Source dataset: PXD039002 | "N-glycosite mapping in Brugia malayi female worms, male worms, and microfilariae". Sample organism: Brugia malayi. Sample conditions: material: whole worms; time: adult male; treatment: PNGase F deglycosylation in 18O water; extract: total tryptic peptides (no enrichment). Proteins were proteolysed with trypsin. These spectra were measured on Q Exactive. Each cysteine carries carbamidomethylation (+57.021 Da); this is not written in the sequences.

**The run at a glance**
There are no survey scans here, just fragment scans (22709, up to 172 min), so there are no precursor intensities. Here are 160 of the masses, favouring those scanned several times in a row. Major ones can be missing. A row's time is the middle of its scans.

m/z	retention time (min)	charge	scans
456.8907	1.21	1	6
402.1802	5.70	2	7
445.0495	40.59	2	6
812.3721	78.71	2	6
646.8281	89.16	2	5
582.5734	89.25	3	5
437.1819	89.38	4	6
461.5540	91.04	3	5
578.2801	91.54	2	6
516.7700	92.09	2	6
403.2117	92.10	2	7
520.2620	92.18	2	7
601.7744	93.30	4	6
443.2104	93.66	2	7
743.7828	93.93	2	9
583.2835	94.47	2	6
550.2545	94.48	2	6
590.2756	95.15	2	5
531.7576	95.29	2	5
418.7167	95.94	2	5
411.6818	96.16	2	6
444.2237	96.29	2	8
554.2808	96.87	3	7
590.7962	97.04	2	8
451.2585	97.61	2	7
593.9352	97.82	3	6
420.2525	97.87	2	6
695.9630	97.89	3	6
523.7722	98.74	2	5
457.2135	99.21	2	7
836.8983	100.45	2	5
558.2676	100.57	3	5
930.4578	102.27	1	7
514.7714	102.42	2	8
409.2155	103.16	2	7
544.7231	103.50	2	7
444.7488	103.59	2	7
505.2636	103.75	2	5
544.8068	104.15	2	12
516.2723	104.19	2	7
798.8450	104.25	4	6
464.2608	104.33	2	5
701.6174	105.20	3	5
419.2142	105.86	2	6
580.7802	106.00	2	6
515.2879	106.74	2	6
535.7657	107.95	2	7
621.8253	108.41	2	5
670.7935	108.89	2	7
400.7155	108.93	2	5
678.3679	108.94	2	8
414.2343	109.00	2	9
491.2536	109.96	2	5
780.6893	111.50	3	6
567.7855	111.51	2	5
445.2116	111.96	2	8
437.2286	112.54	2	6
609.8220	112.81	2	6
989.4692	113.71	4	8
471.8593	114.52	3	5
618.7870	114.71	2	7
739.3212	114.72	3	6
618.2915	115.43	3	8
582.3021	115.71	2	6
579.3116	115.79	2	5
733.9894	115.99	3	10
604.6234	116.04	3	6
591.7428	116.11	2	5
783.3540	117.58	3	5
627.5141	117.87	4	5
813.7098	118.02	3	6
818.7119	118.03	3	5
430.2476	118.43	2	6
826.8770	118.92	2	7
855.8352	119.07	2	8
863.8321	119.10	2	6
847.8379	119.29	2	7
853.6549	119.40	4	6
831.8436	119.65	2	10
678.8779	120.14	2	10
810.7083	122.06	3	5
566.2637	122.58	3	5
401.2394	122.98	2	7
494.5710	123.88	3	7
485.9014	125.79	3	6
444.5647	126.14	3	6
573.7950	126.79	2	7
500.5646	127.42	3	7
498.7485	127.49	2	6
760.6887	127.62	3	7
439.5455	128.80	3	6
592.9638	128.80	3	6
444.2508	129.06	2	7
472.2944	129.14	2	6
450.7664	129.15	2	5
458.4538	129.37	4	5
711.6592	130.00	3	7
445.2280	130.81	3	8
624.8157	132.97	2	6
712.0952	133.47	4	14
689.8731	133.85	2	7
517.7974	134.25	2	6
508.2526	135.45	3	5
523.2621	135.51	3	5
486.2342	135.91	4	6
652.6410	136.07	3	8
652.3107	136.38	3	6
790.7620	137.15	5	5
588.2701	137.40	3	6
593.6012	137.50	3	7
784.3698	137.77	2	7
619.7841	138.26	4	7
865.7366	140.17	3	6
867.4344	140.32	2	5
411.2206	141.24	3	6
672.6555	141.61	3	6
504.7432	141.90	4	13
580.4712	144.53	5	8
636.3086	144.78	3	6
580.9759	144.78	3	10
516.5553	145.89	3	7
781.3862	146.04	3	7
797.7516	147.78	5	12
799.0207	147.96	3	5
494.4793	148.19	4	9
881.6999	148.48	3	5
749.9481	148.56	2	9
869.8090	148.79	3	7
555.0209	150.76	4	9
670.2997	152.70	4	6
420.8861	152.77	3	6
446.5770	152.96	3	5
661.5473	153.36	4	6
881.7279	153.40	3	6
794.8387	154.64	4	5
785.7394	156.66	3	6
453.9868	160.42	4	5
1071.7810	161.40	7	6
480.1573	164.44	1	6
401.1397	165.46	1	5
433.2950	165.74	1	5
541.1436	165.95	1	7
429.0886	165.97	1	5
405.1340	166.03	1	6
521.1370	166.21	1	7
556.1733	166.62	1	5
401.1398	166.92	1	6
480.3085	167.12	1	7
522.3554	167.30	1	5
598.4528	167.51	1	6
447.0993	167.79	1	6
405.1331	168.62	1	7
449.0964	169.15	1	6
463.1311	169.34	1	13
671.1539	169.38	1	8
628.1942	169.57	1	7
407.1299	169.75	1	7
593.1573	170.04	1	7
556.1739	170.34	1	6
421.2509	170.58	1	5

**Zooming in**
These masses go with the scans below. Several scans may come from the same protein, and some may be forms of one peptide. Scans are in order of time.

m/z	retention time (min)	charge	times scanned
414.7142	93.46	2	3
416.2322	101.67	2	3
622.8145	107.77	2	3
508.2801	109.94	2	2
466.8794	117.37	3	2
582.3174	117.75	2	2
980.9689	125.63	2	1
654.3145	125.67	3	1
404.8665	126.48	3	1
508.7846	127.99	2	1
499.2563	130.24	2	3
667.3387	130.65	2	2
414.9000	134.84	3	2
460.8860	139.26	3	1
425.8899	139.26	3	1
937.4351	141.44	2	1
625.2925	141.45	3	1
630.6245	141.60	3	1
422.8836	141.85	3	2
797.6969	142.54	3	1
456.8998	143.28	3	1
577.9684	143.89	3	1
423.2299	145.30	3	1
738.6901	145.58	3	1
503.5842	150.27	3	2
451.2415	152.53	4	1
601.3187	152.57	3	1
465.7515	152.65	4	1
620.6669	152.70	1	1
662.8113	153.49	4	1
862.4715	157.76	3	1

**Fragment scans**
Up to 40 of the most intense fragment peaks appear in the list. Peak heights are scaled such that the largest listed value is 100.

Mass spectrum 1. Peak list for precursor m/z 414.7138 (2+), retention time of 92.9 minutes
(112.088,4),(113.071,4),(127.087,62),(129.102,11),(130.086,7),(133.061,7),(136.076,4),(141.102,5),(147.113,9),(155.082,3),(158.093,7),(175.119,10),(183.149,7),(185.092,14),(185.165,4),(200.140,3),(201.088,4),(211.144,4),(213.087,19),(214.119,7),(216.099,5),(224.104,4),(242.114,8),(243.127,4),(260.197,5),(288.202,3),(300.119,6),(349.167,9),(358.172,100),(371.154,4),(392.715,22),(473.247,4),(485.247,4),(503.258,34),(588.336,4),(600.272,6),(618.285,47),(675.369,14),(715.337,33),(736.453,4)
Peak annotations: 112.088 is Imm-R-NH3 | 127.087 is internal-PG-CO | 155.082 is internal-PG | 158.093 is y1-NH3 | 175.119 is y1 | 183.149 is a2 | 185.092 is internal-SP | 211.144 is b2 | 213.087 is internal-PD | 224.104 is internal-SPG-H2O | 242.114 is internal-SPG | 243.127 is y5-H2O++ | 300.119 is internal-PDS | 349.167 is y7-H2O++ | 358.172 is y7++ | 485.247 is y5-H2O | 503.258 is y5 | 600.272 is y6-H2O | 618.285 is y6 | 715.337 is y7
Peptide: IPDSPGSR (confidence 0.98)
Source protein: Major antigen (Bma-lfi-1.2, A0A4E9EQ38)

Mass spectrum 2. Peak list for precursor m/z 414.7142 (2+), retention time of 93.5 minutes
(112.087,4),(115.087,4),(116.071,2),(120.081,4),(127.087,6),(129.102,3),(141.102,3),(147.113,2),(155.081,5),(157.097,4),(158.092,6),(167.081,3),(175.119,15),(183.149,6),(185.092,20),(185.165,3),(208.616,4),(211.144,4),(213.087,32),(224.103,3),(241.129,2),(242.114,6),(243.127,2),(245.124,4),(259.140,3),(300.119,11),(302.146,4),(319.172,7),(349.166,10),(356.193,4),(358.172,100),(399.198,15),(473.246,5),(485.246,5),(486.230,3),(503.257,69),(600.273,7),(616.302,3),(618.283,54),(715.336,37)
Same precursor as scan 1. Recurring here: scan 1's b2, y1, y5, y6, y7 and y7++.
Peak annotations: 112.087 is Imm-R-NH3 | 127.087 is internal-PG-CO | 155.081 is internal-PG | 157.097 is internal-SP-CO | 158.092 is y1-NH3 | 167.081 is internal-SP-H2O | 175.119 is y1 | 183.149 is a2 | 185.092 is internal-SP | 208.616 is y4++ | 211.144 is b2 | 213.087 is internal-PD | 224.103 is internal-SPG-H2O | 242.114 is internal-SPG | 243.127 is y5-H2O++ | 245.124 is y2-NH3 | 300.119 is internal-PDS | 302.146 is y3-NH3 | 319.172 is y3 | 349.166 is y7-H2O++ | 358.172 is y7++ | 399.198 is y4-NH3 | 485.246 is y5-H2O | 486.230 is y5-NH3 | 503.257 is y5 | 600.273 is y6-H2O | 618.283 is y6 | 715.336 is y7
Peptide: IPDSPGSR (confidence 0.99)
Source protein: Major antigen (Bma-lfi-1.2, A0A4E9EQ38)

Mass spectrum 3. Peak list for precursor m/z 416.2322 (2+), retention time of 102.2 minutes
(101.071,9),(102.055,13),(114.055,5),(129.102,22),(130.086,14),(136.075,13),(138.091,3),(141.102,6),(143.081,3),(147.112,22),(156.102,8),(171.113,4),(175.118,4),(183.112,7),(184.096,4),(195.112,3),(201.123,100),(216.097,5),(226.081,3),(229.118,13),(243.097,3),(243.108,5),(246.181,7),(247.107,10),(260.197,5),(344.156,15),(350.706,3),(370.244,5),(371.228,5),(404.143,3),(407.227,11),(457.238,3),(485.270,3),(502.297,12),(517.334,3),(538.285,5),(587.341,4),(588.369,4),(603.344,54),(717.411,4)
Peak annotations: 101.071 is Imm-Q | 129.102 is y1-H2O | 130.086 is y1-NH3 | 147.112 is y1 | 201.123 is a2 | 216.097 is internal-TN | 229.118 is b2 | 243.108 is internal-NQ | 260.197 is y2 | 344.156 is internal-TNQ | 370.244 is y3-H2O | 371.228 is y3-NH3 | 407.227 is prec-H2O++ | 457.238 is internal-LTNQ | 485.270 is y4-NH3 | 502.297 is y4 | 603.344 is y5
Peptide: DLTNQIK (confidence 0.70)
Source protein: Major antigen (Bma-lfi-1.2, A0A4E9EQ38), if the peptide is right

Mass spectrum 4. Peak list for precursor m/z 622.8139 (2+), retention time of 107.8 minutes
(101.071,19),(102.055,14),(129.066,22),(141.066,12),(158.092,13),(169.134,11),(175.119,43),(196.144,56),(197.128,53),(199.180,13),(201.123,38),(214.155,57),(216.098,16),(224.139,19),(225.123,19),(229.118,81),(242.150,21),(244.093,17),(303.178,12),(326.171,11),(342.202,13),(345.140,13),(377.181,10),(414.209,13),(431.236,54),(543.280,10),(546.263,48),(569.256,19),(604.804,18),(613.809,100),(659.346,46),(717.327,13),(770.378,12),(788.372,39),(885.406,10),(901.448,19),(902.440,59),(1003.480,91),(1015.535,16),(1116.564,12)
Peak annotations: 101.071 is a1 | 102.055 is Imm-E | 158.092 is y1-NH3 | 175.119 is y1 | 201.123 is internal-LD-CO | 214.155 is a2 | 216.098 is internal-TN | 224.139 is b2-H2O | 225.123 is b2-NH3 | 229.118 is internal-LD | 242.150 is b2 | 244.093 is internal-NE | 303.178 is y2 | 326.171 is b3-NH3 | 345.140 is internal-TNE | 414.209 is y3-NH3 | 431.236 is y3 | 546.263 is y4 | 569.256 is b5-NH3 | 613.809 is prec-H2O++ | 659.346 is y5 | 770.378 is y6-H2O | 885.406 is y7-NH3 | 902.440 is y7 | 1003.480 is y8 | 1116.564 is y9
Peptide: QLTNELDQQR (confidence 0.99)
Source protein: Major antigen (Bma-lfi-1.2, A0A4E9EQ38)

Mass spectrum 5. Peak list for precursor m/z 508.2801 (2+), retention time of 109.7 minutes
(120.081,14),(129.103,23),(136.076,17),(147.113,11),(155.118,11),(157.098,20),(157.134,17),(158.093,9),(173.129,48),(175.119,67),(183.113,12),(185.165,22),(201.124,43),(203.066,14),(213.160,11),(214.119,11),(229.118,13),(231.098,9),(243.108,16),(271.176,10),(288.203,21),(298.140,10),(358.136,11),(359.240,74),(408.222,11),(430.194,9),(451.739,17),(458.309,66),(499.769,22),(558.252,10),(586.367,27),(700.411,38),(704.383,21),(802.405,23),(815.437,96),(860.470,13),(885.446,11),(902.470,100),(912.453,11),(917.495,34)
Peak annotations: 158.093 is y1-NH3 | 173.129 is a2 | 175.119 is y1 | 183.113 is b2-H2O | 201.124 is b2 | 203.066 is internal-SD | 243.108 is internal-NQ | 271.176 is y2-NH3 | 288.203 is y2 | 298.140 is b3-H2O | 358.136 is internal-DNQ | 359.240 is y3 | 408.222 is y7++ | 430.194 is b4 | 451.739 is y8++ | 458.309 is y4 | 499.769 is prec-NH3++ | 558.252 is b5 | 586.367 is y5 | 700.411 is y6 | 815.437 is y7 | 885.446 is y8-NH3 | 902.470 is y8
Peptide: LSDNQVALR (confidence 0.99)
Source protein: Major antigen (Bma-lfi-1.2, A0A4E9EQ38)

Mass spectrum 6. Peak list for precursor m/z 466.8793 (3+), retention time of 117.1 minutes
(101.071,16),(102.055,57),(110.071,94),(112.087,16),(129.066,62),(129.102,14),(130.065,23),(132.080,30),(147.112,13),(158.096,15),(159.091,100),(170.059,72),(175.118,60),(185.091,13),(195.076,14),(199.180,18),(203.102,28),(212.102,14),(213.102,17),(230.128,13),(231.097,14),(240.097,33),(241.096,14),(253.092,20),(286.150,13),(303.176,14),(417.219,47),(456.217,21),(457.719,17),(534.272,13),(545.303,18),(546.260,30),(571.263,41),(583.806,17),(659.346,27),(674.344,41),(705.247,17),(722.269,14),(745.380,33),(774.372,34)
Peak annotations: 101.071 is Imm-Q | 102.055 is a1 | 110.071 is Imm-H | 112.087 is Imm-R-NH3 | 175.118 is y1 | 203.102 is internal-TE-CO | 231.097 is internal-TE | 240.097 is b2-H2O | 253.092 is internal-HD | 286.150 is y2-NH3 | 303.176 is y2 | 417.219 is y3 | 456.217 is y7++ | 546.260 is y4 | 571.263 is y9++ | 659.346 is y5 | 722.269 is b6-H2O | 774.372 is y6
Peptide: EQTEHDLENQR (confidence 0.99)
Source protein: Major antigen (Bma-lfi-1.2, A0A4E9EQ38)

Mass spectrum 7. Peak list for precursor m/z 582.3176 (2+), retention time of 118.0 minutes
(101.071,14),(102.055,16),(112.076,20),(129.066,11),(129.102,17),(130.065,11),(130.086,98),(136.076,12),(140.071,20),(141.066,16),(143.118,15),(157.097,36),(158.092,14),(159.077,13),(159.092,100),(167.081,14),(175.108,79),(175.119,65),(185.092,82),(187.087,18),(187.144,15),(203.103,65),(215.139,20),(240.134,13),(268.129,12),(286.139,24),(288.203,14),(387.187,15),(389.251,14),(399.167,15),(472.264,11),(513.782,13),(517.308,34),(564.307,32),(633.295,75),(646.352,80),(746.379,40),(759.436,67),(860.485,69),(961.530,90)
Peak annotations: 101.071 is Imm-Q | 102.055 is Imm-E | 158.092 is y1-NH3 | 175.108 is a2 | 175.119 is y1 | 185.092 is b2-H2O | 187.144 is internal-TL-CO | 203.103 is b2 | 215.139 is internal-TL | 286.139 is b3-H2O | 288.203 is y2 | 387.187 is b4-H2O | 389.251 is y3 | 472.264 is y8-H2O++ | 517.308 is y4 | 646.352 is y5 | 759.436 is y6 | 860.485 is y7 | 961.530 is y8
Peptide: TTTTLEQTLR (confidence 0.99)
Source protein: Major antigen (Bma-lfi-1.2, A0A4E9EQ38)

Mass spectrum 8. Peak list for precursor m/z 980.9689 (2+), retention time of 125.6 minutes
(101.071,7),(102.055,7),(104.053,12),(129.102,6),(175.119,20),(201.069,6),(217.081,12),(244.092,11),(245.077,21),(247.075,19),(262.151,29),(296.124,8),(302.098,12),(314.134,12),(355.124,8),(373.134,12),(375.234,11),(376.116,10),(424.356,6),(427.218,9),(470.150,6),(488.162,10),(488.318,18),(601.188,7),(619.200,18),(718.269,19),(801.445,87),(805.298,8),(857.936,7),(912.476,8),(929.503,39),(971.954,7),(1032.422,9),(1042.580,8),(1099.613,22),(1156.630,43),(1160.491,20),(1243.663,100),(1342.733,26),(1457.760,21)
Peak annotations: 101.071 is Imm-Q | 102.055 is Imm-E | 104.053 is Imm-M | 175.119 is y1 | 217.081 is internal-SE | 244.092 is internal-GAD | 245.077 is internal-DE | 247.075 is b2 | 262.151 is y2 | 296.124 is internal-PSE-H2O | 302.098 is internal-DEG | 314.134 is internal-PSE | 373.134 is internal-DEGA | 375.234 is y3 | 376.116 is b3 | 427.218 is internal-PSEL | 488.318 is y4 | 601.188 is b6-H2O | 619.200 is b6 | 718.269 is b7 | 801.445 is y7 | 805.298 is b8 | 857.936 is y17++ | 912.476 is y8-NH3 | 929.503 is y8 | 971.954 is prec-H2O++ | 1032.422 is b11 | 1042.580 is y9 | 1099.613 is y10 | 1156.630 is y11 | 1160.491 is b12 | 1243.663 is y12 | 1342.733 is y13 | 1457.760 is y14
Peptide: MDEGADVSGGIQPSELISR (confidence 0.99)
Source protein: Major antigen (Bma-lfi-1.2, A0A4E9EQ38)

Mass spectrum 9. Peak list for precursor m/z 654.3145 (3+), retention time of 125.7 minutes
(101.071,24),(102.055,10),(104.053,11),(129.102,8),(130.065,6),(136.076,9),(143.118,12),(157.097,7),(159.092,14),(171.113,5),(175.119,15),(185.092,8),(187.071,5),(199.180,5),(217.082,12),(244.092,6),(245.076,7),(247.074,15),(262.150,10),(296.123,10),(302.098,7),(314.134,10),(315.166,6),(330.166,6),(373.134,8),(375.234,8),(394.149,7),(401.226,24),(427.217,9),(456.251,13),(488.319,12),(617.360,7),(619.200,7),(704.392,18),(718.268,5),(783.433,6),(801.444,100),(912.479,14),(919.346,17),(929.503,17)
Same neutral mass as scan 8, at another charge and at about the same time. Shared peaks include scan 8's b6, b7, y1, y2, y3, y4, y7 and y8.
Peak annotations: 101.071 is Imm-Q | 102.055 is Imm-E | 104.053 is Imm-M | 143.118 is internal-GI-CO | 157.097 is internal-PS-CO | 171.113 is internal-GI | 175.119 is y1 | 185.092 is internal-PS | 187.071 is internal-EG | 217.082 is internal-SE | 244.092 is internal-GAD | 245.076 is internal-DE | 247.074 is b2 | 262.150 is y2 | 296.123 is internal-PSE-H2O | 302.098 is internal-DEG | 314.134 is internal-PSE | 315.166 is internal-SGGI | 330.166 is internal-SEL | 373.134 is internal-DEGA | 375.234 is y3 | 401.226 is y7++ | 427.217 is internal-PSEL | 456.251 is y8-H2O++ | 488.319 is y4 | 617.360 is y5 | 619.200 is b6 | 704.392 is y6 | 718.268 is b7 | 783.433 is y7-H2O | 801.444 is y7 | 912.479 is y8-NH3 | 919.346 is b10 | 929.503 is y8
Peptide: MDEGADVSGGIQPSELISR (confidence 0.99)
Source protein: Major antigen (Bma-lfi-1.2, A0A4E9EQ38)

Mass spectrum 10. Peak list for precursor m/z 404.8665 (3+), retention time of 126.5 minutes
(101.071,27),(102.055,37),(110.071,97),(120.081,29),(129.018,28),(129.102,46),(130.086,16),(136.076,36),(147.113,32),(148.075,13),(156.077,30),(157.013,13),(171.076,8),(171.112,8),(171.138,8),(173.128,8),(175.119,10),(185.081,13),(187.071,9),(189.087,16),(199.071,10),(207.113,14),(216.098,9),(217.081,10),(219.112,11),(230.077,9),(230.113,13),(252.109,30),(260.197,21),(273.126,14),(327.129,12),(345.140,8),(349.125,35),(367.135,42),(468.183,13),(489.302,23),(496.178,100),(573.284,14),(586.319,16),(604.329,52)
Peak annotations: 101.071 is Imm-Q | 102.055 is Imm-E | 110.071 is Imm-H | 129.102 is y1-H2O | 130.086 is y1-NH3 | 147.113 is y1 | 189.087 is internal-DT-CO | 199.071 is internal-DT-H2O | 217.081 is internal-DT | 230.077 is internal-ND | 230.113 is internal-TQ | 252.109 is b2 | 260.197 is y2 | 327.129 is internal-DTQ-H2O | 345.140 is internal-DTQ | 349.125 is b3-H2O | 367.135 is b3 | 468.183 is a4 | 489.302 is y4 | 496.178 is b4 | 586.319 is y5-H2O | 604.329 is y5
Peptide: HNDELDTQIK (confidence 0.99)
Source protein: Major antigen (Bma-lfi-1.2, A0A4E9EQ38)

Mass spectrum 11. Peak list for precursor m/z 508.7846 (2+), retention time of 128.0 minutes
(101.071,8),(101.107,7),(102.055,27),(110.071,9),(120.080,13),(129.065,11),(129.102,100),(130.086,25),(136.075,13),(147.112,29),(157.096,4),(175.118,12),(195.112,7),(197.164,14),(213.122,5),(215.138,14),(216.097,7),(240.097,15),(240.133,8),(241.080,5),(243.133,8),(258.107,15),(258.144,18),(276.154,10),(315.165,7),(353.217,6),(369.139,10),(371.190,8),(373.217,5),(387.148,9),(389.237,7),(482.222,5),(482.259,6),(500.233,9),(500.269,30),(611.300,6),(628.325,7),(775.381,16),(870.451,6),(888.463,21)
Peak annotations: 101.071 is Imm-Q | 101.107 is a1 | 102.055 is Imm-E | 129.102 is y1-H2O | 130.086 is y1-NH3 | 147.112 is y1 | 258.144 is y2-H2O | 276.154 is y2 | 353.217 is b3-H2O | 369.139 is internal-EQE-H2O | 371.190 is internal-LEQ | 387.148 is internal-EQE | 389.237 is y3 | 482.259 is b4-NH3 | 500.233 is internal-LEQE | 500.269 is prec-NH3++ | 611.300 is b5-NH3 | 628.325 is b5 | 775.381 is y6 | 870.451 is b7 | 888.463 is y7
Peptide: KLEQEIEK (confidence 0.99)
Source protein: Major antigen (Bma-lfi-1.2, A0A4E9EQ38)

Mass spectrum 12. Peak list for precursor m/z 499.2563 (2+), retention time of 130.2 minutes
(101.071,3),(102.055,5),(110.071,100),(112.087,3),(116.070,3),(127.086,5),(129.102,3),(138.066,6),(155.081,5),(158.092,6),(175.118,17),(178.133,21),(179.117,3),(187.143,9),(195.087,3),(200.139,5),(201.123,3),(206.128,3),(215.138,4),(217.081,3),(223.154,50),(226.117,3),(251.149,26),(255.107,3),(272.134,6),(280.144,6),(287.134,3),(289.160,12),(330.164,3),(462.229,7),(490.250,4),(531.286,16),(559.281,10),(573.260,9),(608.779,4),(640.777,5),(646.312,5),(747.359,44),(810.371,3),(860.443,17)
Peak annotations: 102.055 is Imm-E | 110.071 is Imm-H | 112.087 is Imm-R-NH3 | 158.092 is y1-NH3 | 175.118 is y1 | 187.143 is internal-IT-CO | 215.138 is internal-IT | 217.081 is internal-TD | 223.154 is a2 | 251.149 is b2 | 272.134 is y2-NH3 | 289.160 is y2 | 330.164 is internal-ITD | 490.250 is prec-H2O++ | 531.286 is y4 | 646.312 is y5 | 747.359 is y6 | 860.443 is y7
Peptide: HITDLENR (confidence 0.99)
Source protein: Major antigen (Bma-lfi-1.2, A0A4E9EQ38)

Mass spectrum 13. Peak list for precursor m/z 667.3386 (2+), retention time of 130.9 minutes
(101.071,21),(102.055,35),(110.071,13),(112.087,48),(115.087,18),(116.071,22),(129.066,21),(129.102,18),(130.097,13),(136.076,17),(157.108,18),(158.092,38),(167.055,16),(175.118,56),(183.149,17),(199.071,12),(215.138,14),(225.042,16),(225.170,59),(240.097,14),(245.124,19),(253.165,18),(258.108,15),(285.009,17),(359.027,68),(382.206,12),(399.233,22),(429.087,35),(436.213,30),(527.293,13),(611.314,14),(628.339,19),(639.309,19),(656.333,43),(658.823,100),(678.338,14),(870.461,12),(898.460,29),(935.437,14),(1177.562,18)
Peak annotations: 101.071 is Imm-Q | 102.055 is Imm-E | 112.087 is Imm-R-NH3 | 157.108 is y1-H2O | 158.092 is y1-NH3 | 175.118 is y1 | 240.097 is internal-EQ-H2O | 245.124 is y2-NH3 | 253.165 is b2-NH3 | 258.108 is internal-EQ | 382.206 is b3-NH3 | 399.233 is b3 | 436.213 is y4 | 527.293 is b4 | 628.339 is a5 | 639.309 is b5-NH3 | 656.333 is b5 | 658.823 is prec-NH3++ | 678.338 is y6 | 870.461 is a7 | 898.460 is b7 | 935.437 is y8 | 1177.562 is y10
Peptide: RLEQEIESSSR (confidence 0.99)
Source protein: Major antigen (Bma-lfi-1.2, A0A4E9EQ38)

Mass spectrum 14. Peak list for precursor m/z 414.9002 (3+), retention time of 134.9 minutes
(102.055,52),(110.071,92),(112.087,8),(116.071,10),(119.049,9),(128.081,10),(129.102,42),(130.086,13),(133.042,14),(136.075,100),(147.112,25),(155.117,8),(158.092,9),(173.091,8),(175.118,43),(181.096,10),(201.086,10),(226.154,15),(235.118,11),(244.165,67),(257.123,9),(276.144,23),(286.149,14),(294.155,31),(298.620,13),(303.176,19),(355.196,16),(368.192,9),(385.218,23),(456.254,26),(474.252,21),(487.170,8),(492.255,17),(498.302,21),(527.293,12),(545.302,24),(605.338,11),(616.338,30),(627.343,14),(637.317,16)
Peak annotations: 102.055 is Imm-E | 112.087 is Imm-R-NH3 | 158.092 is y1-NH3 | 175.118 is y1 | 257.123 is internal-NAA | 286.149 is y2-NH3 | 303.176 is y2 | 368.192 is b4-NH3 | 385.218 is b4 | 492.255 is y9-NH3++ | 498.302 is b5 | 527.293 is y4-H2O | 545.302 is y4 | 616.338 is y5 | 627.343 is b6
Peptide: KNAALEAELQR (confidence 0.99)
Source protein: Major antigen (Bma-lfi-1.2, A0A4E9EQ38)

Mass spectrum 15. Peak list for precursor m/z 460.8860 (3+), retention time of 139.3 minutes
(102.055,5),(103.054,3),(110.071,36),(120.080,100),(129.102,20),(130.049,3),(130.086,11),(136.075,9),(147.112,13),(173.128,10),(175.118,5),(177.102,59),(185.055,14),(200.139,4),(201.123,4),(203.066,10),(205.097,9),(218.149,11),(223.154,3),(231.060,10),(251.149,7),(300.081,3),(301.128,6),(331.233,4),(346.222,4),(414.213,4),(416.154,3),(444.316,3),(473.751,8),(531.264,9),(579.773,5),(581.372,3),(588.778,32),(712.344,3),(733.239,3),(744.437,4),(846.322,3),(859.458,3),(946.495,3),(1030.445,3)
Peak annotations: 110.071 is Imm-H | 120.080 is Imm-F | 129.102 is y1-H2O | 130.086 is y1-NH3 | 136.075 is Imm-Y | 147.112 is y1 | 177.102 is a2 | 185.055 is internal-DS-H2O | 200.139 is y2-H2O | 201.123 is y2-NH3 | 203.066 is internal-DS | 205.097 is b2 | 218.149 is y2 | 223.154 is internal-HL-CO | 231.060 is internal-DD | 251.149 is internal-HL | 301.128 is internal-YH | 331.233 is y3 | 414.213 is internal-YHL | 416.154 is internal-DYH | 444.316 is y4 | 473.751 is y8++ | 531.264 is y9++ | 579.773 is y10-H2O++ | 581.372 is y5 | 588.778 is y10++ | 744.437 is y6 | 859.458 is y7 | 946.495 is y8
Peptide: GFDDSDYHLIAK (confidence 0.99)
Source protein: Major antigen (Bma-lfi-1.2, A0A4E9EQ38)

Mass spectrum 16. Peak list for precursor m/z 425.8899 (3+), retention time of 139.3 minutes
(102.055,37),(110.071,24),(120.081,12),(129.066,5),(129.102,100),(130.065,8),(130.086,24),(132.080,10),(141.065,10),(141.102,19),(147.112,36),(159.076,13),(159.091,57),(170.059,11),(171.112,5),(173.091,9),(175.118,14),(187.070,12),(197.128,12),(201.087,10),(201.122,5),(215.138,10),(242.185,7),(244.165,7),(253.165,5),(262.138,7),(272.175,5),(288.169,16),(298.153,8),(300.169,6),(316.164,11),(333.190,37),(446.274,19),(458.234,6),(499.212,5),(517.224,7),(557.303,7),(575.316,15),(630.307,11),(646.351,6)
Peak annotations: 102.055 is Imm-E | 129.102 is y1-H2O | 130.086 is y1-NH3 | 141.102 is b3-H2O++ | 147.112 is y1 | 159.091 is Imm-W | 242.185 is b2 | 316.164 is y2-NH3 | 333.190 is y2 | 446.274 is y3 | 557.303 is y4-H2O | 575.316 is y4 | 630.307 is b6 | 646.351 is y5
Peptide: LKGESDAEIWK (confidence 0.99)
Source protein: Major antigen (Bma-lfi-1.2, A0A4E9EQ38)

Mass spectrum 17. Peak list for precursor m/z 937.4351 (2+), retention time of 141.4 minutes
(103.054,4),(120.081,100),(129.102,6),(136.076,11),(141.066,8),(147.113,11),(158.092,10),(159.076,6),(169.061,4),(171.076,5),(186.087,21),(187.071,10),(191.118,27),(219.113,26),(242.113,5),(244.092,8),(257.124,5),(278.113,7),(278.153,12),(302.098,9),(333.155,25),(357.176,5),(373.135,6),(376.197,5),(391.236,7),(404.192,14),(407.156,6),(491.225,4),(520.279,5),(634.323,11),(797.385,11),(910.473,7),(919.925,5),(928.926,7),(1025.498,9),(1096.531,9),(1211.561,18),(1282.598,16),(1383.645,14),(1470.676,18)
Peak annotations: 120.081 is Imm-F | 129.102 is y1-H2O | 136.076 is Imm-Y | 141.066 is internal-AS-H2O | 147.113 is y1 | 158.092 is internal-AN-CO | 159.076 is internal-AS | 186.087 is internal-AN | 187.071 is internal-AD | 191.118 is a2 | 219.113 is b2 | 244.092 is internal-NE | 257.124 is internal-ANA | 278.113 is internal-YN | 278.153 is y2 | 302.098 is internal-DAD | 333.155 is b3 | 357.176 is internal-NEL | 373.135 is internal-ADAD | 376.197 is a4 | 391.236 is y3 | 404.192 is b4 | 407.156 is internal-YNE | 491.225 is b5 | 520.279 is y4 | 634.323 is y5 | 797.385 is y6 | 910.473 is y7 | 928.926 is prec-NH3++ | 1025.498 is y8 | 1096.531 is y9 | 1211.561 is y10 | 1282.598 is y11 | 1383.645 is y12 | 1470.676 is y13
Peptide: FANASTADADLYNELMK (confidence 0.99)
Source protein: Major antigen (Bma-lfi-1.2, A0A4E9EQ38)

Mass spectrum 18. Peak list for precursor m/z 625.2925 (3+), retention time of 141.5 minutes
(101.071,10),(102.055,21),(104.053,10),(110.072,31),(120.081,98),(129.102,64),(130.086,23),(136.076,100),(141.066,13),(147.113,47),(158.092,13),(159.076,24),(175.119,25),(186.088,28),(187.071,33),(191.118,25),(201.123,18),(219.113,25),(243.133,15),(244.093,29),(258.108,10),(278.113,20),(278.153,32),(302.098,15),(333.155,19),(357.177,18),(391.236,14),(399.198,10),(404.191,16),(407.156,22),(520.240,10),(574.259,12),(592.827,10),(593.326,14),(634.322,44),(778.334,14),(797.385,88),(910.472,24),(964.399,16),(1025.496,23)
Same neutral mass as scan 17, at another charge and at about the same time. Shared peaks include scan 17's b4, y1, y2, y3, y5, y6, y7 and y8.
Peak annotations: 102.055 is Imm-E | 104.053 is Imm-M | 120.081 is Imm-F | 129.102 is y1-H2O | 130.086 is y1-NH3 | 136.076 is Imm-Y | 141.066 is internal-AS-H2O | 147.113 is y1 | 158.092 is internal-AN-CO | 159.076 is internal-AS | 186.088 is internal-AN | 187.071 is internal-AD | 191.118 is a2 | 219.113 is b2 | 243.133 is internal-EL | 244.093 is internal-NE | 258.108 is internal-ADA | 278.113 is internal-YN | 278.153 is y2 | 302.098 is internal-DAD | 333.155 is b3 | 357.177 is internal-NEL | 391.236 is y3 | 399.198 is y6++ | 404.191 is b4 | 407.156 is internal-YNE | 520.240 is internal-LYNE | 574.259 is b6-H2O | 634.322 is y5 | 778.334 is b8 | 797.385 is y6 | 910.472 is y7 | 964.399 is b10 | 1025.496 is y8
Peptide: FANASTADADLYNELMK (confidence 0.99)
Source protein: Major antigen (Bma-lfi-1.2, A0A4E9EQ38)

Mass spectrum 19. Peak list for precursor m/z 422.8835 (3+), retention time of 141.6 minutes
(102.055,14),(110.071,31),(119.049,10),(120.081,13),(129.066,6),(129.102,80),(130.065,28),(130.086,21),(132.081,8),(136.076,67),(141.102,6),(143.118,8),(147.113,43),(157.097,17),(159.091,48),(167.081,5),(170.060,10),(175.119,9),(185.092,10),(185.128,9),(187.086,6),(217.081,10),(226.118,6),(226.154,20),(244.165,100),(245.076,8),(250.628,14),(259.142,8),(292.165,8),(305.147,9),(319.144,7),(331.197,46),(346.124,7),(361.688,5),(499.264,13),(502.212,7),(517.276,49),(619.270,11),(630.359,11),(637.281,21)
Peak annotations: 102.055 is Imm-E | 129.102 is y1-H2O | 130.086 is y1-NH3 | 136.076 is Imm-Y | 147.113 is y1 | 157.097 is y3-H2O++ | 159.091 is Imm-W | 167.081 is internal-SP-H2O | 185.092 is internal-SP | 217.081 is internal-DE-CO | 226.154 is y2-H2O | 244.165 is y2 | 245.076 is internal-DE | 250.628 is y4-NH3++ | 259.142 is y4++ | 292.165 is b2 | 319.144 is b5++ | 331.197 is y3 | 346.124 is internal-DET | 499.264 is y4-H2O | 517.276 is y4 | 619.270 is b5-H2O | 630.359 is y5 | 637.281 is b5
Peptide: YKDETLWSPK (confidence 0.99)
Source protein: Major antigen (Bma-lfi-1.2, A0A4E9EQ38)

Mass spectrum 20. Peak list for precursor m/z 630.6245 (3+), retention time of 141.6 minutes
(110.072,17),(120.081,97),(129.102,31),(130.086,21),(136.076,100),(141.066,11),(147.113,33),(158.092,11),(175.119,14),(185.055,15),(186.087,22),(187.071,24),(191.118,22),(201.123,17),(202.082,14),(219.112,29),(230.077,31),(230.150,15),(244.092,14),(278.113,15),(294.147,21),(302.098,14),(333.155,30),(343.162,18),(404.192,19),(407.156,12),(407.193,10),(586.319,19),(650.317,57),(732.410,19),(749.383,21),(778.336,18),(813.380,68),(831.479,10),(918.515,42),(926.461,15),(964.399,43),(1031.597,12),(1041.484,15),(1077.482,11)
Compared with scan 18, the neutral mass is about 16.00 Da heavier. The peaks in common include that scan's b2, b3, b4, b8, b10 and y1. Shifted by that mass, divided by the ion's charge: that scan's y2 to 294.147, y5 to 650.317, y6 to 813.380, y6++ to 407.193, y7 to 926.461.
Peak annotations: 120.081 is Imm-F | 129.102 is y1-H2O | 130.086 is y1-NH3 | 136.076 is Imm-Y | 147.113 is y1 | 158.092 is internal-AN-CO | 186.087 is internal-AN | 187.071 is internal-AD | 191.118 is a2 | 219.112 is b2 | 230.150 is y2-CH4SO | 244.092 is internal-NE | 278.113 is internal-YN | 294.147 is y2 | 302.098 is internal-DAD | 333.155 is b3 | 404.192 is b4 | 407.156 is internal-YNE | 407.193 is y6++ | 586.319 is y5-CH4SO | 650.317 is y5 | 749.383 is y6-CH4SO | 778.336 is b8 | 813.380 is y6 | 926.461 is y7 | 964.399 is b10 | 1041.484 is y8 | 1077.482 is b11
Peptide: FANASTADADLYNELM[Oxidation]K (confidence 0.99)
Source protein: Major antigen (Bma-lfi-1.2, A0A4E9EQ38)
Further peaks fit a co-eluting peptide: NDISVLEETLK [z=2] - 230.077 is b2 | 343.162 is b3 | 732.410 is y6 | 831.479 is y7 | 918.515 is y8 | 1031.597 is y9

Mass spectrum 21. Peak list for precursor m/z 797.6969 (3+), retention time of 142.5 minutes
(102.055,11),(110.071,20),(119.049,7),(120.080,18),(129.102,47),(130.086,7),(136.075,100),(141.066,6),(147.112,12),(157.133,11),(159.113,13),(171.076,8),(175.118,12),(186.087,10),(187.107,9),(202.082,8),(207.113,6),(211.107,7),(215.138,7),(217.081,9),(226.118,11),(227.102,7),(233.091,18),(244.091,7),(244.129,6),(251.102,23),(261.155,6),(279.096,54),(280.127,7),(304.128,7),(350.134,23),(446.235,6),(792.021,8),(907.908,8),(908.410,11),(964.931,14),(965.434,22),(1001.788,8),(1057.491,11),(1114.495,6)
Peak annotations: 102.055 is Imm-E | 120.080 is Imm-F | 129.102 is y1-H2O | 130.086 is y1-NH3 | 136.075 is Imm-Y | 147.112 is y1 | 186.087 is internal-NA | 202.082 is internal-NS | 217.081 is internal-SE | 244.091 is internal-NE | 244.129 is y2-NH3 | 251.102 is a2 | 261.155 is y2 | 279.096 is b2 | 350.134 is b3 | 446.235 is y4 | 792.021 is prec-NH3+++ | 907.908 is y15++ | 908.410 is y15++ M+1 | 964.931 is y16++ | 965.434 is y16++ M+1 | 1114.495 is y19++
Peptide: YDALNSEFDKLNNEYENANK (confidence 0.90)
Source protein: Major antigen (Bma-lfi-1.2, A0A4E9EQ38)

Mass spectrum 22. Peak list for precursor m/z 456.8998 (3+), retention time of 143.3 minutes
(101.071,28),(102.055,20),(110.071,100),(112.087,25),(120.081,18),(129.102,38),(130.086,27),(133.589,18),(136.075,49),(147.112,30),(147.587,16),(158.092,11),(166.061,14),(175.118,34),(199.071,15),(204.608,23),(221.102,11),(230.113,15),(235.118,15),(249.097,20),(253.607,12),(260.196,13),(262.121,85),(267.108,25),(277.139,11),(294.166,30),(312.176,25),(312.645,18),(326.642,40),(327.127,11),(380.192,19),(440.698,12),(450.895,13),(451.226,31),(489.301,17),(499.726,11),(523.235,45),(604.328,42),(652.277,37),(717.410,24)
Relative to scan 10, this peptide measures about 156.10 Da heavier. Shared peaks include that scan's y1, y2, y4 and y5. Moved by the same mass: scan 10's b3 to 523.235 (b4 here), b4 to 652.277 (b5 here).
Peak annotations: 101.071 is Imm-Q | 102.055 is Imm-E | 110.071 is Imm-H | 112.087 is Imm-R-NH3 | 129.102 is y1-H2O | 130.086 is y1-NH3 | 147.112 is y1 | 147.587 is b2++ | 204.608 is b3++ | 230.113 is internal-TQ | 253.607 is b4-NH3++ | 260.196 is y2 | 262.121 is b4++ | 277.139 is b2-NH3 | 294.166 is b2 | 326.642 is b5++ | 440.698 is b7++ | 450.895 is prec-H2O+++ | 451.226 is prec-NH3+++ | 489.301 is y4 | 523.235 is b4 | 604.328 is y5 | 652.277 is b5 | 717.410 is y6
Peptide: RHNDELDTQIK (confidence 0.99)
Source protein: Major antigen (Bma-lfi-1.2, A0A4E9EQ38)

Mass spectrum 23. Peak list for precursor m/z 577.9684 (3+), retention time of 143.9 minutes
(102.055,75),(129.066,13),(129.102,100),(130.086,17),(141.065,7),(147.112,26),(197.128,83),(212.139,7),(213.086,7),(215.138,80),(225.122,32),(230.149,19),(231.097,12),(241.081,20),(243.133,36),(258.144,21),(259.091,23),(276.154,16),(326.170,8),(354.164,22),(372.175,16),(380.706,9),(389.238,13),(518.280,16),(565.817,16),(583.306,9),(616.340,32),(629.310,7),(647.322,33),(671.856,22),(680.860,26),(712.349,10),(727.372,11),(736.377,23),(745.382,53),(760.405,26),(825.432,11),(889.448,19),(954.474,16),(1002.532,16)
Peak annotations: 102.055 is a1 | 129.102 is y1-H2O | 130.086 is y1-NH3 | 147.112 is y1 | 212.139 is internal-TK-H2O | 213.086 is internal-ET-H2O | 215.138 is a2 | 225.122 is b2-H2O | 230.149 is internal-TK | 231.097 is internal-ET | 241.081 is internal-EE-H2O | 243.133 is b2 | 258.144 is y2-H2O | 259.091 is internal-EE | 276.154 is y2 | 354.164 is b3-H2O | 372.175 is b3 | 380.706 is y6++ | 389.238 is y3 | 518.280 is y4 | 565.817 is y9++ | 616.340 is y10++ | 629.310 is y5-H2O | 647.322 is y5 | 671.856 is y11-H2O++ | 680.860 is y11++ | 712.349 is b6-H2O | 736.377 is y12-H2O++ | 745.382 is y12++ | 760.405 is y6 | 825.432 is b7-H2O | 889.448 is y7 | 954.474 is b8-H2O | 1002.532 is y8
Peptide: ELEETKLEIEELEK (confidence 0.99)
Source protein: Major antigen (Bma-lfi-1.2, A0A4E9EQ38)

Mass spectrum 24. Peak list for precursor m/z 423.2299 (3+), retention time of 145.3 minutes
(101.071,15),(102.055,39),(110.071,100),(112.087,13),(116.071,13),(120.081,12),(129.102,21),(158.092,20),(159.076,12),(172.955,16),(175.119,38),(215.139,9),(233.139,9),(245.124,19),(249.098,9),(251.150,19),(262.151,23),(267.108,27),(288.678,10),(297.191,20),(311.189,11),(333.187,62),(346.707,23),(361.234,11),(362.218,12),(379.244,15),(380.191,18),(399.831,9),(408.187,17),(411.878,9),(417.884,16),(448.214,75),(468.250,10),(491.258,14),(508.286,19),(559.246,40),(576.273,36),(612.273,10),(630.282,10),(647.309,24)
Peak annotations: 101.071 is Imm-Q | 102.055 is Imm-E | 110.071 is Imm-H | 112.087 is Imm-R-NH3 | 158.092 is y1-NH3 | 159.076 is internal-AS | 175.119 is y1 | 245.124 is y2-NH3 | 249.098 is internal-HE-H2O | 251.150 is internal-LH | 262.151 is y2 | 267.108 is internal-HE | 311.189 is b5++ | 333.187 is y3 | 346.707 is b6++ | 361.234 is b3-H2O | 362.218 is b3-NH3 | 379.244 is b3 | 380.191 is internal-LHE | 448.214 is y4 | 468.250 is b8++ | 491.258 is b4-NH3 | 508.286 is b4 | 559.246 is y5-NH3 | 576.273 is y5 | 630.282 is y6-NH3 | 647.309 is y6
Peptide: KLHELAQDASR (confidence 0.99)
Source protein: Major antigen (Bma-lfi-1.2, A0A4E9EQ38)

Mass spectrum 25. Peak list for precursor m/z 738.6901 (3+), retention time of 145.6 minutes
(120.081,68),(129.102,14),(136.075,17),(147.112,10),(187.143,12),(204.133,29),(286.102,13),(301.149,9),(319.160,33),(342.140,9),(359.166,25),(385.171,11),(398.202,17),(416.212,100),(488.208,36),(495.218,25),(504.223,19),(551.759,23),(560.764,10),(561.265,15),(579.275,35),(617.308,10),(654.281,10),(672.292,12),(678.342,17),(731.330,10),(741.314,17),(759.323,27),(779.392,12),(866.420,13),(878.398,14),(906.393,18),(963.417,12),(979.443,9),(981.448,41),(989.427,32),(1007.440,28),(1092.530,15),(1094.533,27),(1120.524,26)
Peak annotations: 120.081 is Imm-F | 129.102 is y1-H2O | 136.075 is Imm-Y | 147.112 is y1 | 204.133 is y2 | 301.149 is y3-H2O | 319.160 is y3 | 342.140 is b3-NH3 | 359.166 is b3 | 398.202 is y4-H2O | 416.212 is y4 | 488.208 is b4 | 495.218 is b9-H2O++ | 504.223 is b9++ | 551.759 is b10-H2O++ | 560.764 is b10++ | 561.265 is y5-H2O | 579.275 is y5 | 617.308 is b11++ | 654.281 is b6-H2O | 672.292 is b6 | 678.342 is y6 | 731.330 is a7 | 741.314 is b7-H2O | 759.323 is b7 | 779.392 is y7 | 866.420 is y8 | 878.398 is a8 | 906.393 is b8 | 979.443 is a9 | 981.448 is y9 | 989.427 is b9-H2O | 1007.440 is b9 | 1092.530 is a10 | 1094.533 is y10 | 1120.524 is b10
Peptide: RSDEPSSFTLIDSTVYPDGK (confidence 0.99)
Source protein: Major antigen (Bma-lfi-1.2, A0A4E9EQ38)

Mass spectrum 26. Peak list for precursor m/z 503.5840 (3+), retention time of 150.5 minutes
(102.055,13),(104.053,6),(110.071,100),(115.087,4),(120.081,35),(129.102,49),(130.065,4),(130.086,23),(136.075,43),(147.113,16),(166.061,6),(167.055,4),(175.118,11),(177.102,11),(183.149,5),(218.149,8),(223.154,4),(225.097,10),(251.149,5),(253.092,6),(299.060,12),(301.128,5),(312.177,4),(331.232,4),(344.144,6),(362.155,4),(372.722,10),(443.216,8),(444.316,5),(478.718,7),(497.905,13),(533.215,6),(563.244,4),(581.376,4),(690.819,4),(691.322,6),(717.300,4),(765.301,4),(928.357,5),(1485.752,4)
Relative to scan 15, the neutral mass is about 128.09 Da heavier. Shared peaks include that scan's y1, y2, y3, y4 and y5.
Peak annotations: 110.071 is Imm-H | 120.081 is Imm-F | 129.102 is y1-H2O | 130.086 is y1-NH3 | 136.075 is Imm-Y | 147.113 is y1 | 218.149 is y2 | 223.154 is internal-HL-CO | 251.149 is internal-HL | 301.128 is internal-YH | 331.232 is y3 | 372.722 is y6++ | 444.316 is y4 | 497.905 is prec-NH3+++ | 533.215 is b9++ | 563.244 is b5 | 581.376 is y5 | 690.819 is y12++ | 765.301 is b7 | 928.357 is b8
Peptide: KGFDDSDYHLIAK (confidence 0.99)
Source protein: Major antigen (Bma-lfi-1.2, A0A4E9EQ38)

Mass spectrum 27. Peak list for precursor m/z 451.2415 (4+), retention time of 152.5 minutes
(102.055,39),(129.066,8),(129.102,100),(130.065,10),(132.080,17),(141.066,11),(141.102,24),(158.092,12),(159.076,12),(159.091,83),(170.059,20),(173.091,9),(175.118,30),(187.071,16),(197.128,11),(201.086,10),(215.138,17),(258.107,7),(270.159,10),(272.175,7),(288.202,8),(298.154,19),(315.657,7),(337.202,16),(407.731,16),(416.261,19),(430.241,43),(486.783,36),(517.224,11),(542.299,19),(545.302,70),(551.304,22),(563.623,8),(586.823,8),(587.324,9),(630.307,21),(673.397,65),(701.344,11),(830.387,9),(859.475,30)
Relative to scan 16, the neutral mass is about 526.29 Da heavier. Shared peaks include that scan's b6. Shifted by that mass: that scan's y1 to 673.397 (y5 here), y2 to 859.475 (y6 here).
Peak annotations: 102.055 is Imm-E | 141.102 is b3-H2O++ | 158.092 is y1-NH3 | 159.076 is internal-GE-CO | 159.091 is Imm-W | 173.091 is internal-AE-CO | 175.118 is y1 | 187.071 is internal-GE | 201.086 is internal-AE | 258.107 is internal-EQ | 288.202 is y2 | 315.657 is b6++ | 337.202 is y5++ | 416.261 is y3 | 430.241 is y6++ | 486.783 is y7++ | 542.299 is y8-H2O++ | 545.302 is y4 | 551.304 is y8++ | 563.623 is y14+++ | 586.823 is y9++ | 587.324 is y9++ M+1 | 630.307 is b6 | 673.397 is y5 | 701.344 is b7 | 830.387 is b8 | 859.475 is y6
Peptide: LKGESDAEIWKEQIR (confidence 0.99)
Source protein: Major antigen (Bma-lfi-1.2, A0A4E9EQ38)

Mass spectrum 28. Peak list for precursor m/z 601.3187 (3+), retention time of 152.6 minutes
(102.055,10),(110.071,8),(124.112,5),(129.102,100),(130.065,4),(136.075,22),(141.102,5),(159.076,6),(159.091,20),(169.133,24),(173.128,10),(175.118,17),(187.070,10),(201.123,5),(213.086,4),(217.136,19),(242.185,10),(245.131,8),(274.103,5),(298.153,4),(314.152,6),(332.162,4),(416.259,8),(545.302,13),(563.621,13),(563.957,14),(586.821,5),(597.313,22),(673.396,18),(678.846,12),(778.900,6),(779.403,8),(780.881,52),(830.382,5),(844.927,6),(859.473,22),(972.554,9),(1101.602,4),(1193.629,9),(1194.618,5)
Same neutral mass as scan 27, in a different charge state and at about the same time. Shared peaks include scan 27's b8, y1, y3, y4, y5, y6, y9++ and y14+++.
Peak annotations: 102.055 is Imm-E | 141.102 is b3-H2O++ | 159.091 is Imm-W | 175.118 is y1 | 242.185 is b2 | 274.103 is internal-GES | 416.259 is y3 | 545.302 is y4 | 563.621 is y14+++ | 563.957 is y14+++ M+1 | 586.821 is y9++ | 673.396 is y5 | 678.846 is y11-H2O++ | 780.881 is y13++ | 830.382 is b8 | 844.927 is y14++ | 859.473 is y6 | 972.554 is y7 | 1101.602 is y8
Peptide: LKGESDAEIWKEQIR (confidence 0.99)
Source protein: Major antigen (Bma-lfi-1.2, A0A4E9EQ38)

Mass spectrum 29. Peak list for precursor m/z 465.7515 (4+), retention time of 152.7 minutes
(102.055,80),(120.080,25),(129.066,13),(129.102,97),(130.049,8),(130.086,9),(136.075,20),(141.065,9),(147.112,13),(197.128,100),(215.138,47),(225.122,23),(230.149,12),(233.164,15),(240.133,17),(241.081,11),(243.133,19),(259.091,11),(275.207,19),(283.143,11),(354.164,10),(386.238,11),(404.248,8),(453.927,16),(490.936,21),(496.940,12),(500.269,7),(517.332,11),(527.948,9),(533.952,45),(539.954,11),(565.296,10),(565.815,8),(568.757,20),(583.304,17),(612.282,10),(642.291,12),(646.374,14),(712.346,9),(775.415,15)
Against scan 23, the neutral mass is about 128.09 Da heavier. Shared peaks include that scan's b2 and y1. Shifted by that mass: that scan's y2 to 404.248 (y3 here), y3 to 517.332 (y4 here), y4 to 646.374 (y5 here), y5 to 775.415 (y6 here).
Peak annotations: 102.055 is a1 | 129.102 is y1-H2O | 130.086 is y1-NH3 | 147.112 is y1 | 215.138 is a2 | 225.122 is b2-H2O | 230.149 is internal-TK | 241.081 is internal-EE-H2O | 243.133 is b2 | 259.091 is internal-EE | 275.207 is y2 | 354.164 is b3-H2O | 386.238 is y3-H2O | 404.248 is y3 | 453.927 is y11+++ | 496.940 is y12+++ | 500.269 is y8-H2O++ | 517.332 is y4 | 539.954 is y13+++ | 565.815 is y9++ | 646.374 is y5 | 712.346 is b6-H2O | 775.415 is y6
Peptide: ELEETKLEIEELEKK (confidence 0.99)
Source protein: Major antigen (Bma-lfi-1.2, A0A4E9EQ38)

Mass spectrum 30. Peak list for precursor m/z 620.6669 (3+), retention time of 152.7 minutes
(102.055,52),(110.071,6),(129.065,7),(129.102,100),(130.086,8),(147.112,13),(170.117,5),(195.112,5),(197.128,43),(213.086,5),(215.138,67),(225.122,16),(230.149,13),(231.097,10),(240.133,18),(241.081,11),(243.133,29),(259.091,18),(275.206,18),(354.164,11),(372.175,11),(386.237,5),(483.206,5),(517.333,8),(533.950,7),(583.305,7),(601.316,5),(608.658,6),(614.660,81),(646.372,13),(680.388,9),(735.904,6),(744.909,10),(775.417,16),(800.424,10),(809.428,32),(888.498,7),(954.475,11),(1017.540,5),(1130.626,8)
Same neutral mass as scan 29, at another charge and at about the same time. Shared peaks include that scan's b2, y1, y2, y4, y5 and y6.
Peak annotations: 102.055 is a1 | 129.102 is y1-H2O | 130.086 is y1-NH3 | 147.112 is y1 | 213.086 is internal-ET-H2O | 215.138 is a2 | 225.122 is b2-H2O | 230.149 is internal-TK | 231.097 is internal-ET | 241.081 is internal-EE-H2O | 243.133 is b2 | 259.091 is internal-EE | 275.206 is y2 | 354.164 is b3-H2O | 372.175 is b3 | 386.237 is y3-H2O | 483.206 is b4-H2O | 517.333 is y4 | 614.660 is prec-H2O+++ | 646.372 is y5 | 680.388 is y11++ | 735.904 is y12-H2O++ | 744.909 is y12++ | 775.417 is y6 | 800.424 is y13-H2O++ | 809.428 is y13++ | 888.498 is y7 | 954.475 is b8-H2O | 1017.540 is y8 | 1130.626 is y9
Peptide: ELEETKLEIEELEKK (confidence 0.99)
Source protein: Major antigen (Bma-lfi-1.2, A0A4E9EQ38)

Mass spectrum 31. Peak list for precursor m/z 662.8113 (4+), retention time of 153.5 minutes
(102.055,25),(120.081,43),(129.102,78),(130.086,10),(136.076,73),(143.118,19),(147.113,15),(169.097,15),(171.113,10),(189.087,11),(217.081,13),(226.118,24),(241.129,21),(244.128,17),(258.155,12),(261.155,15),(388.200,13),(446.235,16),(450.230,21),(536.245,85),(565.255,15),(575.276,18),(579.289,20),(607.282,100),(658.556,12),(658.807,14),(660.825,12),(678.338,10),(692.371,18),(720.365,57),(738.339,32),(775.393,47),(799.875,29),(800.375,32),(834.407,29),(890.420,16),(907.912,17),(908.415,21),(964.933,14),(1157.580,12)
Against scan 21, the neutral mass is about 257.15 Da heavier. Shared peaks include scan 21's y1, y2, y4, y15++ and y16++. Shifted by that mass: that scan's b2 to 536.245 (b4 here), b3 to 607.282 (b5 here).
Peak annotations: 102.055 is Imm-E | 120.081 is Imm-F | 129.102 is y1-H2O | 130.086 is y1-NH3 | 136.076 is Imm-Y | 147.113 is y1 | 189.087 is internal-SE-CO | 217.081 is internal-SE | 241.129 is b2-NH3 | 244.128 is y2-NH3 | 258.155 is b2 | 261.155 is y2 | 446.235 is y4 | 536.245 is b4 | 575.276 is y5 | 579.289 is a5 | 607.282 is b5 | 658.556 is prec-NH3++++ | 658.807 is prec-NH3++++ M+1 | 692.371 is a6 | 720.365 is b6 | 738.339 is y6 | 799.875 is y13++ | 800.375 is y13++ M+1 | 834.407 is b7 | 907.912 is y15++ | 908.415 is y15++ M+1 | 964.933 is y16++
Peptide: TRYDALNSEFDKLNNEYENANK (confidence 0.99)
Source protein: Major antigen (Bma-lfi-1.2, A0A4E9EQ38)

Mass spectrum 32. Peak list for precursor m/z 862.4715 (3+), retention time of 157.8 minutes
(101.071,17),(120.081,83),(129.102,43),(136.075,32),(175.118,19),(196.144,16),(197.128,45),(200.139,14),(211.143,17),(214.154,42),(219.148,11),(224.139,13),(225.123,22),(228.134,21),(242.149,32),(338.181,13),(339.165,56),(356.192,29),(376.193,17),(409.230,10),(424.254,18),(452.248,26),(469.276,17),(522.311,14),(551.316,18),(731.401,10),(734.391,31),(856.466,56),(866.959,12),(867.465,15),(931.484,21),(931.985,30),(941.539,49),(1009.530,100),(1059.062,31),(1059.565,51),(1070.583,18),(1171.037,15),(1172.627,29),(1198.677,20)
Peak annotations: 101.071 is a1 | 136.075 is Imm-Y | 175.118 is y1 | 200.139 is internal-LN-CO | 211.143 is internal-PL | 214.154 is a2 | 224.139 is b2-H2O | 225.123 is b2-NH3 | 228.134 is internal-LN | 242.149 is b2 | 338.181 is b3-H2O | 339.165 is b3-NH3 | 356.192 is b3 | 376.193 is y3 | 452.248 is b4-NH3 | 469.276 is b4 | 551.316 is b5-NH3 | 731.401 is y6 | 856.466 is prec-H2O+++ | 866.959 is y16++ | 867.465 is y16++ M+1 | 931.484 is y17++ | 931.985 is y17++ M+1 | 941.539 is y8 | 1009.530 is y19++ | 1059.062 is y20++ | 1059.565 is y20++ M+1 | 1070.583 is y9 | 1172.627 is y22++ | 1198.677 is y10
Peptide: QLNLVGVEGGYSGIKEPLLIESNR (confidence 0.99)
Source protein: Major antigen (Bma-lfi-1.2, A0A4E9EQ38)

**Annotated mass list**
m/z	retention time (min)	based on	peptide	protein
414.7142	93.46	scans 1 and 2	IPDSPGSR	Bma-lfi-1.2
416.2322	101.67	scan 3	DLTNQIK (uncertain)	Bma-lfi-1.2, if the peptide is right
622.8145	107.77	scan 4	QLTNELDQQR	Bma-lfi-1.2
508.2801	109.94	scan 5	LSDNQVALR	Bma-lfi-1.2
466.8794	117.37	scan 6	EQTEHDLENQR	Bma-lfi-1.2
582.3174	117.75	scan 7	TTTTLEQTLR	Bma-lfi-1.2
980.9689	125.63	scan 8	MDEGADVSGGIQPSELISR	Bma-lfi-1.2
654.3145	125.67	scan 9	MDEGADVSGGIQPSELISR	Bma-lfi-1.2
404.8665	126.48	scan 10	HNDELDTQIK	Bma-lfi-1.2
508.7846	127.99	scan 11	KLEQEIEK	Bma-lfi-1.2
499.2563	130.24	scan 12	HITDLENR	Bma-lfi-1.2
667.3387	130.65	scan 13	RLEQEIESSSR	Bma-lfi-1.2
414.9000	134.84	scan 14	KNAALEAELQR	Bma-lfi-1.2
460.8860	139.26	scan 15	GFDDSDYHLIAK	Bma-lfi-1.2
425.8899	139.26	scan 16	LKGESDAEIWK	Bma-lfi-1.2
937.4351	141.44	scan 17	FANASTADADLYNELMK	Bma-lfi-1.2
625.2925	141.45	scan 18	FANASTADADLYNELMK	Bma-lfi-1.2
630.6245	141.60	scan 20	FANASTADADLYNELM[Oxidation]K	Bma-lfi-1.2
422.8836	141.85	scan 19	YKDETLWSPK	Bma-lfi-1.2
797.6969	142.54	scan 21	YDALNSEFDKLNNEYENANK	Bma-lfi-1.2
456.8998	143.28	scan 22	RHNDELDTQIK	Bma-lfi-1.2
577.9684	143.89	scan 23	ELEETKLEIEELEK	Bma-lfi-1.2
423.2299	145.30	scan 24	KLHELAQDASR	Bma-lfi-1.2
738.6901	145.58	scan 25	RSDEPSSFTLIDSTVYPDGK	Bma-lfi-1.2
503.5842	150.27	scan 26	KGFDDSDYHLIAK	Bma-lfi-1.2
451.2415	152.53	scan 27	LKGESDAEIWKEQIR	Bma-lfi-1.2
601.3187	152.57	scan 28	LKGESDAEIWKEQIR	Bma-lfi-1.2
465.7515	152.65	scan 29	ELEETKLEIEELEKK	Bma-lfi-1.2
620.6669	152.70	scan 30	ELEETKLEIEELEKK	Bma-lfi-1.2
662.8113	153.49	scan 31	TRYDALNSEFDKLNNEYENANK	Bma-lfi-1.2
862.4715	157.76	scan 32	QLNLVGVEGGYSGIKEPLLIESNR	Bma-lfi-1.2

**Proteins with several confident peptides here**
- Scans 1, 2, 4, 5, 6, 7, 8, 9, 10, 11, 12, 13, 14, 15, 16, 17, 18, 19, 20, 21, 22, 23, 24, 25, 26, 27, 28, 29, 30, 31 and 32: 25 peptides of Major antigen (Bma-lfi-1.2, A0A4E9EQ38). These scans cover residues 128-154, 237-244, 249-291, 375-385, 401-424, 464-480, 502-512, 517-536, 753-794, 861-871, 913-935, 967-981 and 984-994 of its 2163 residues. Scan 3 may belong here too.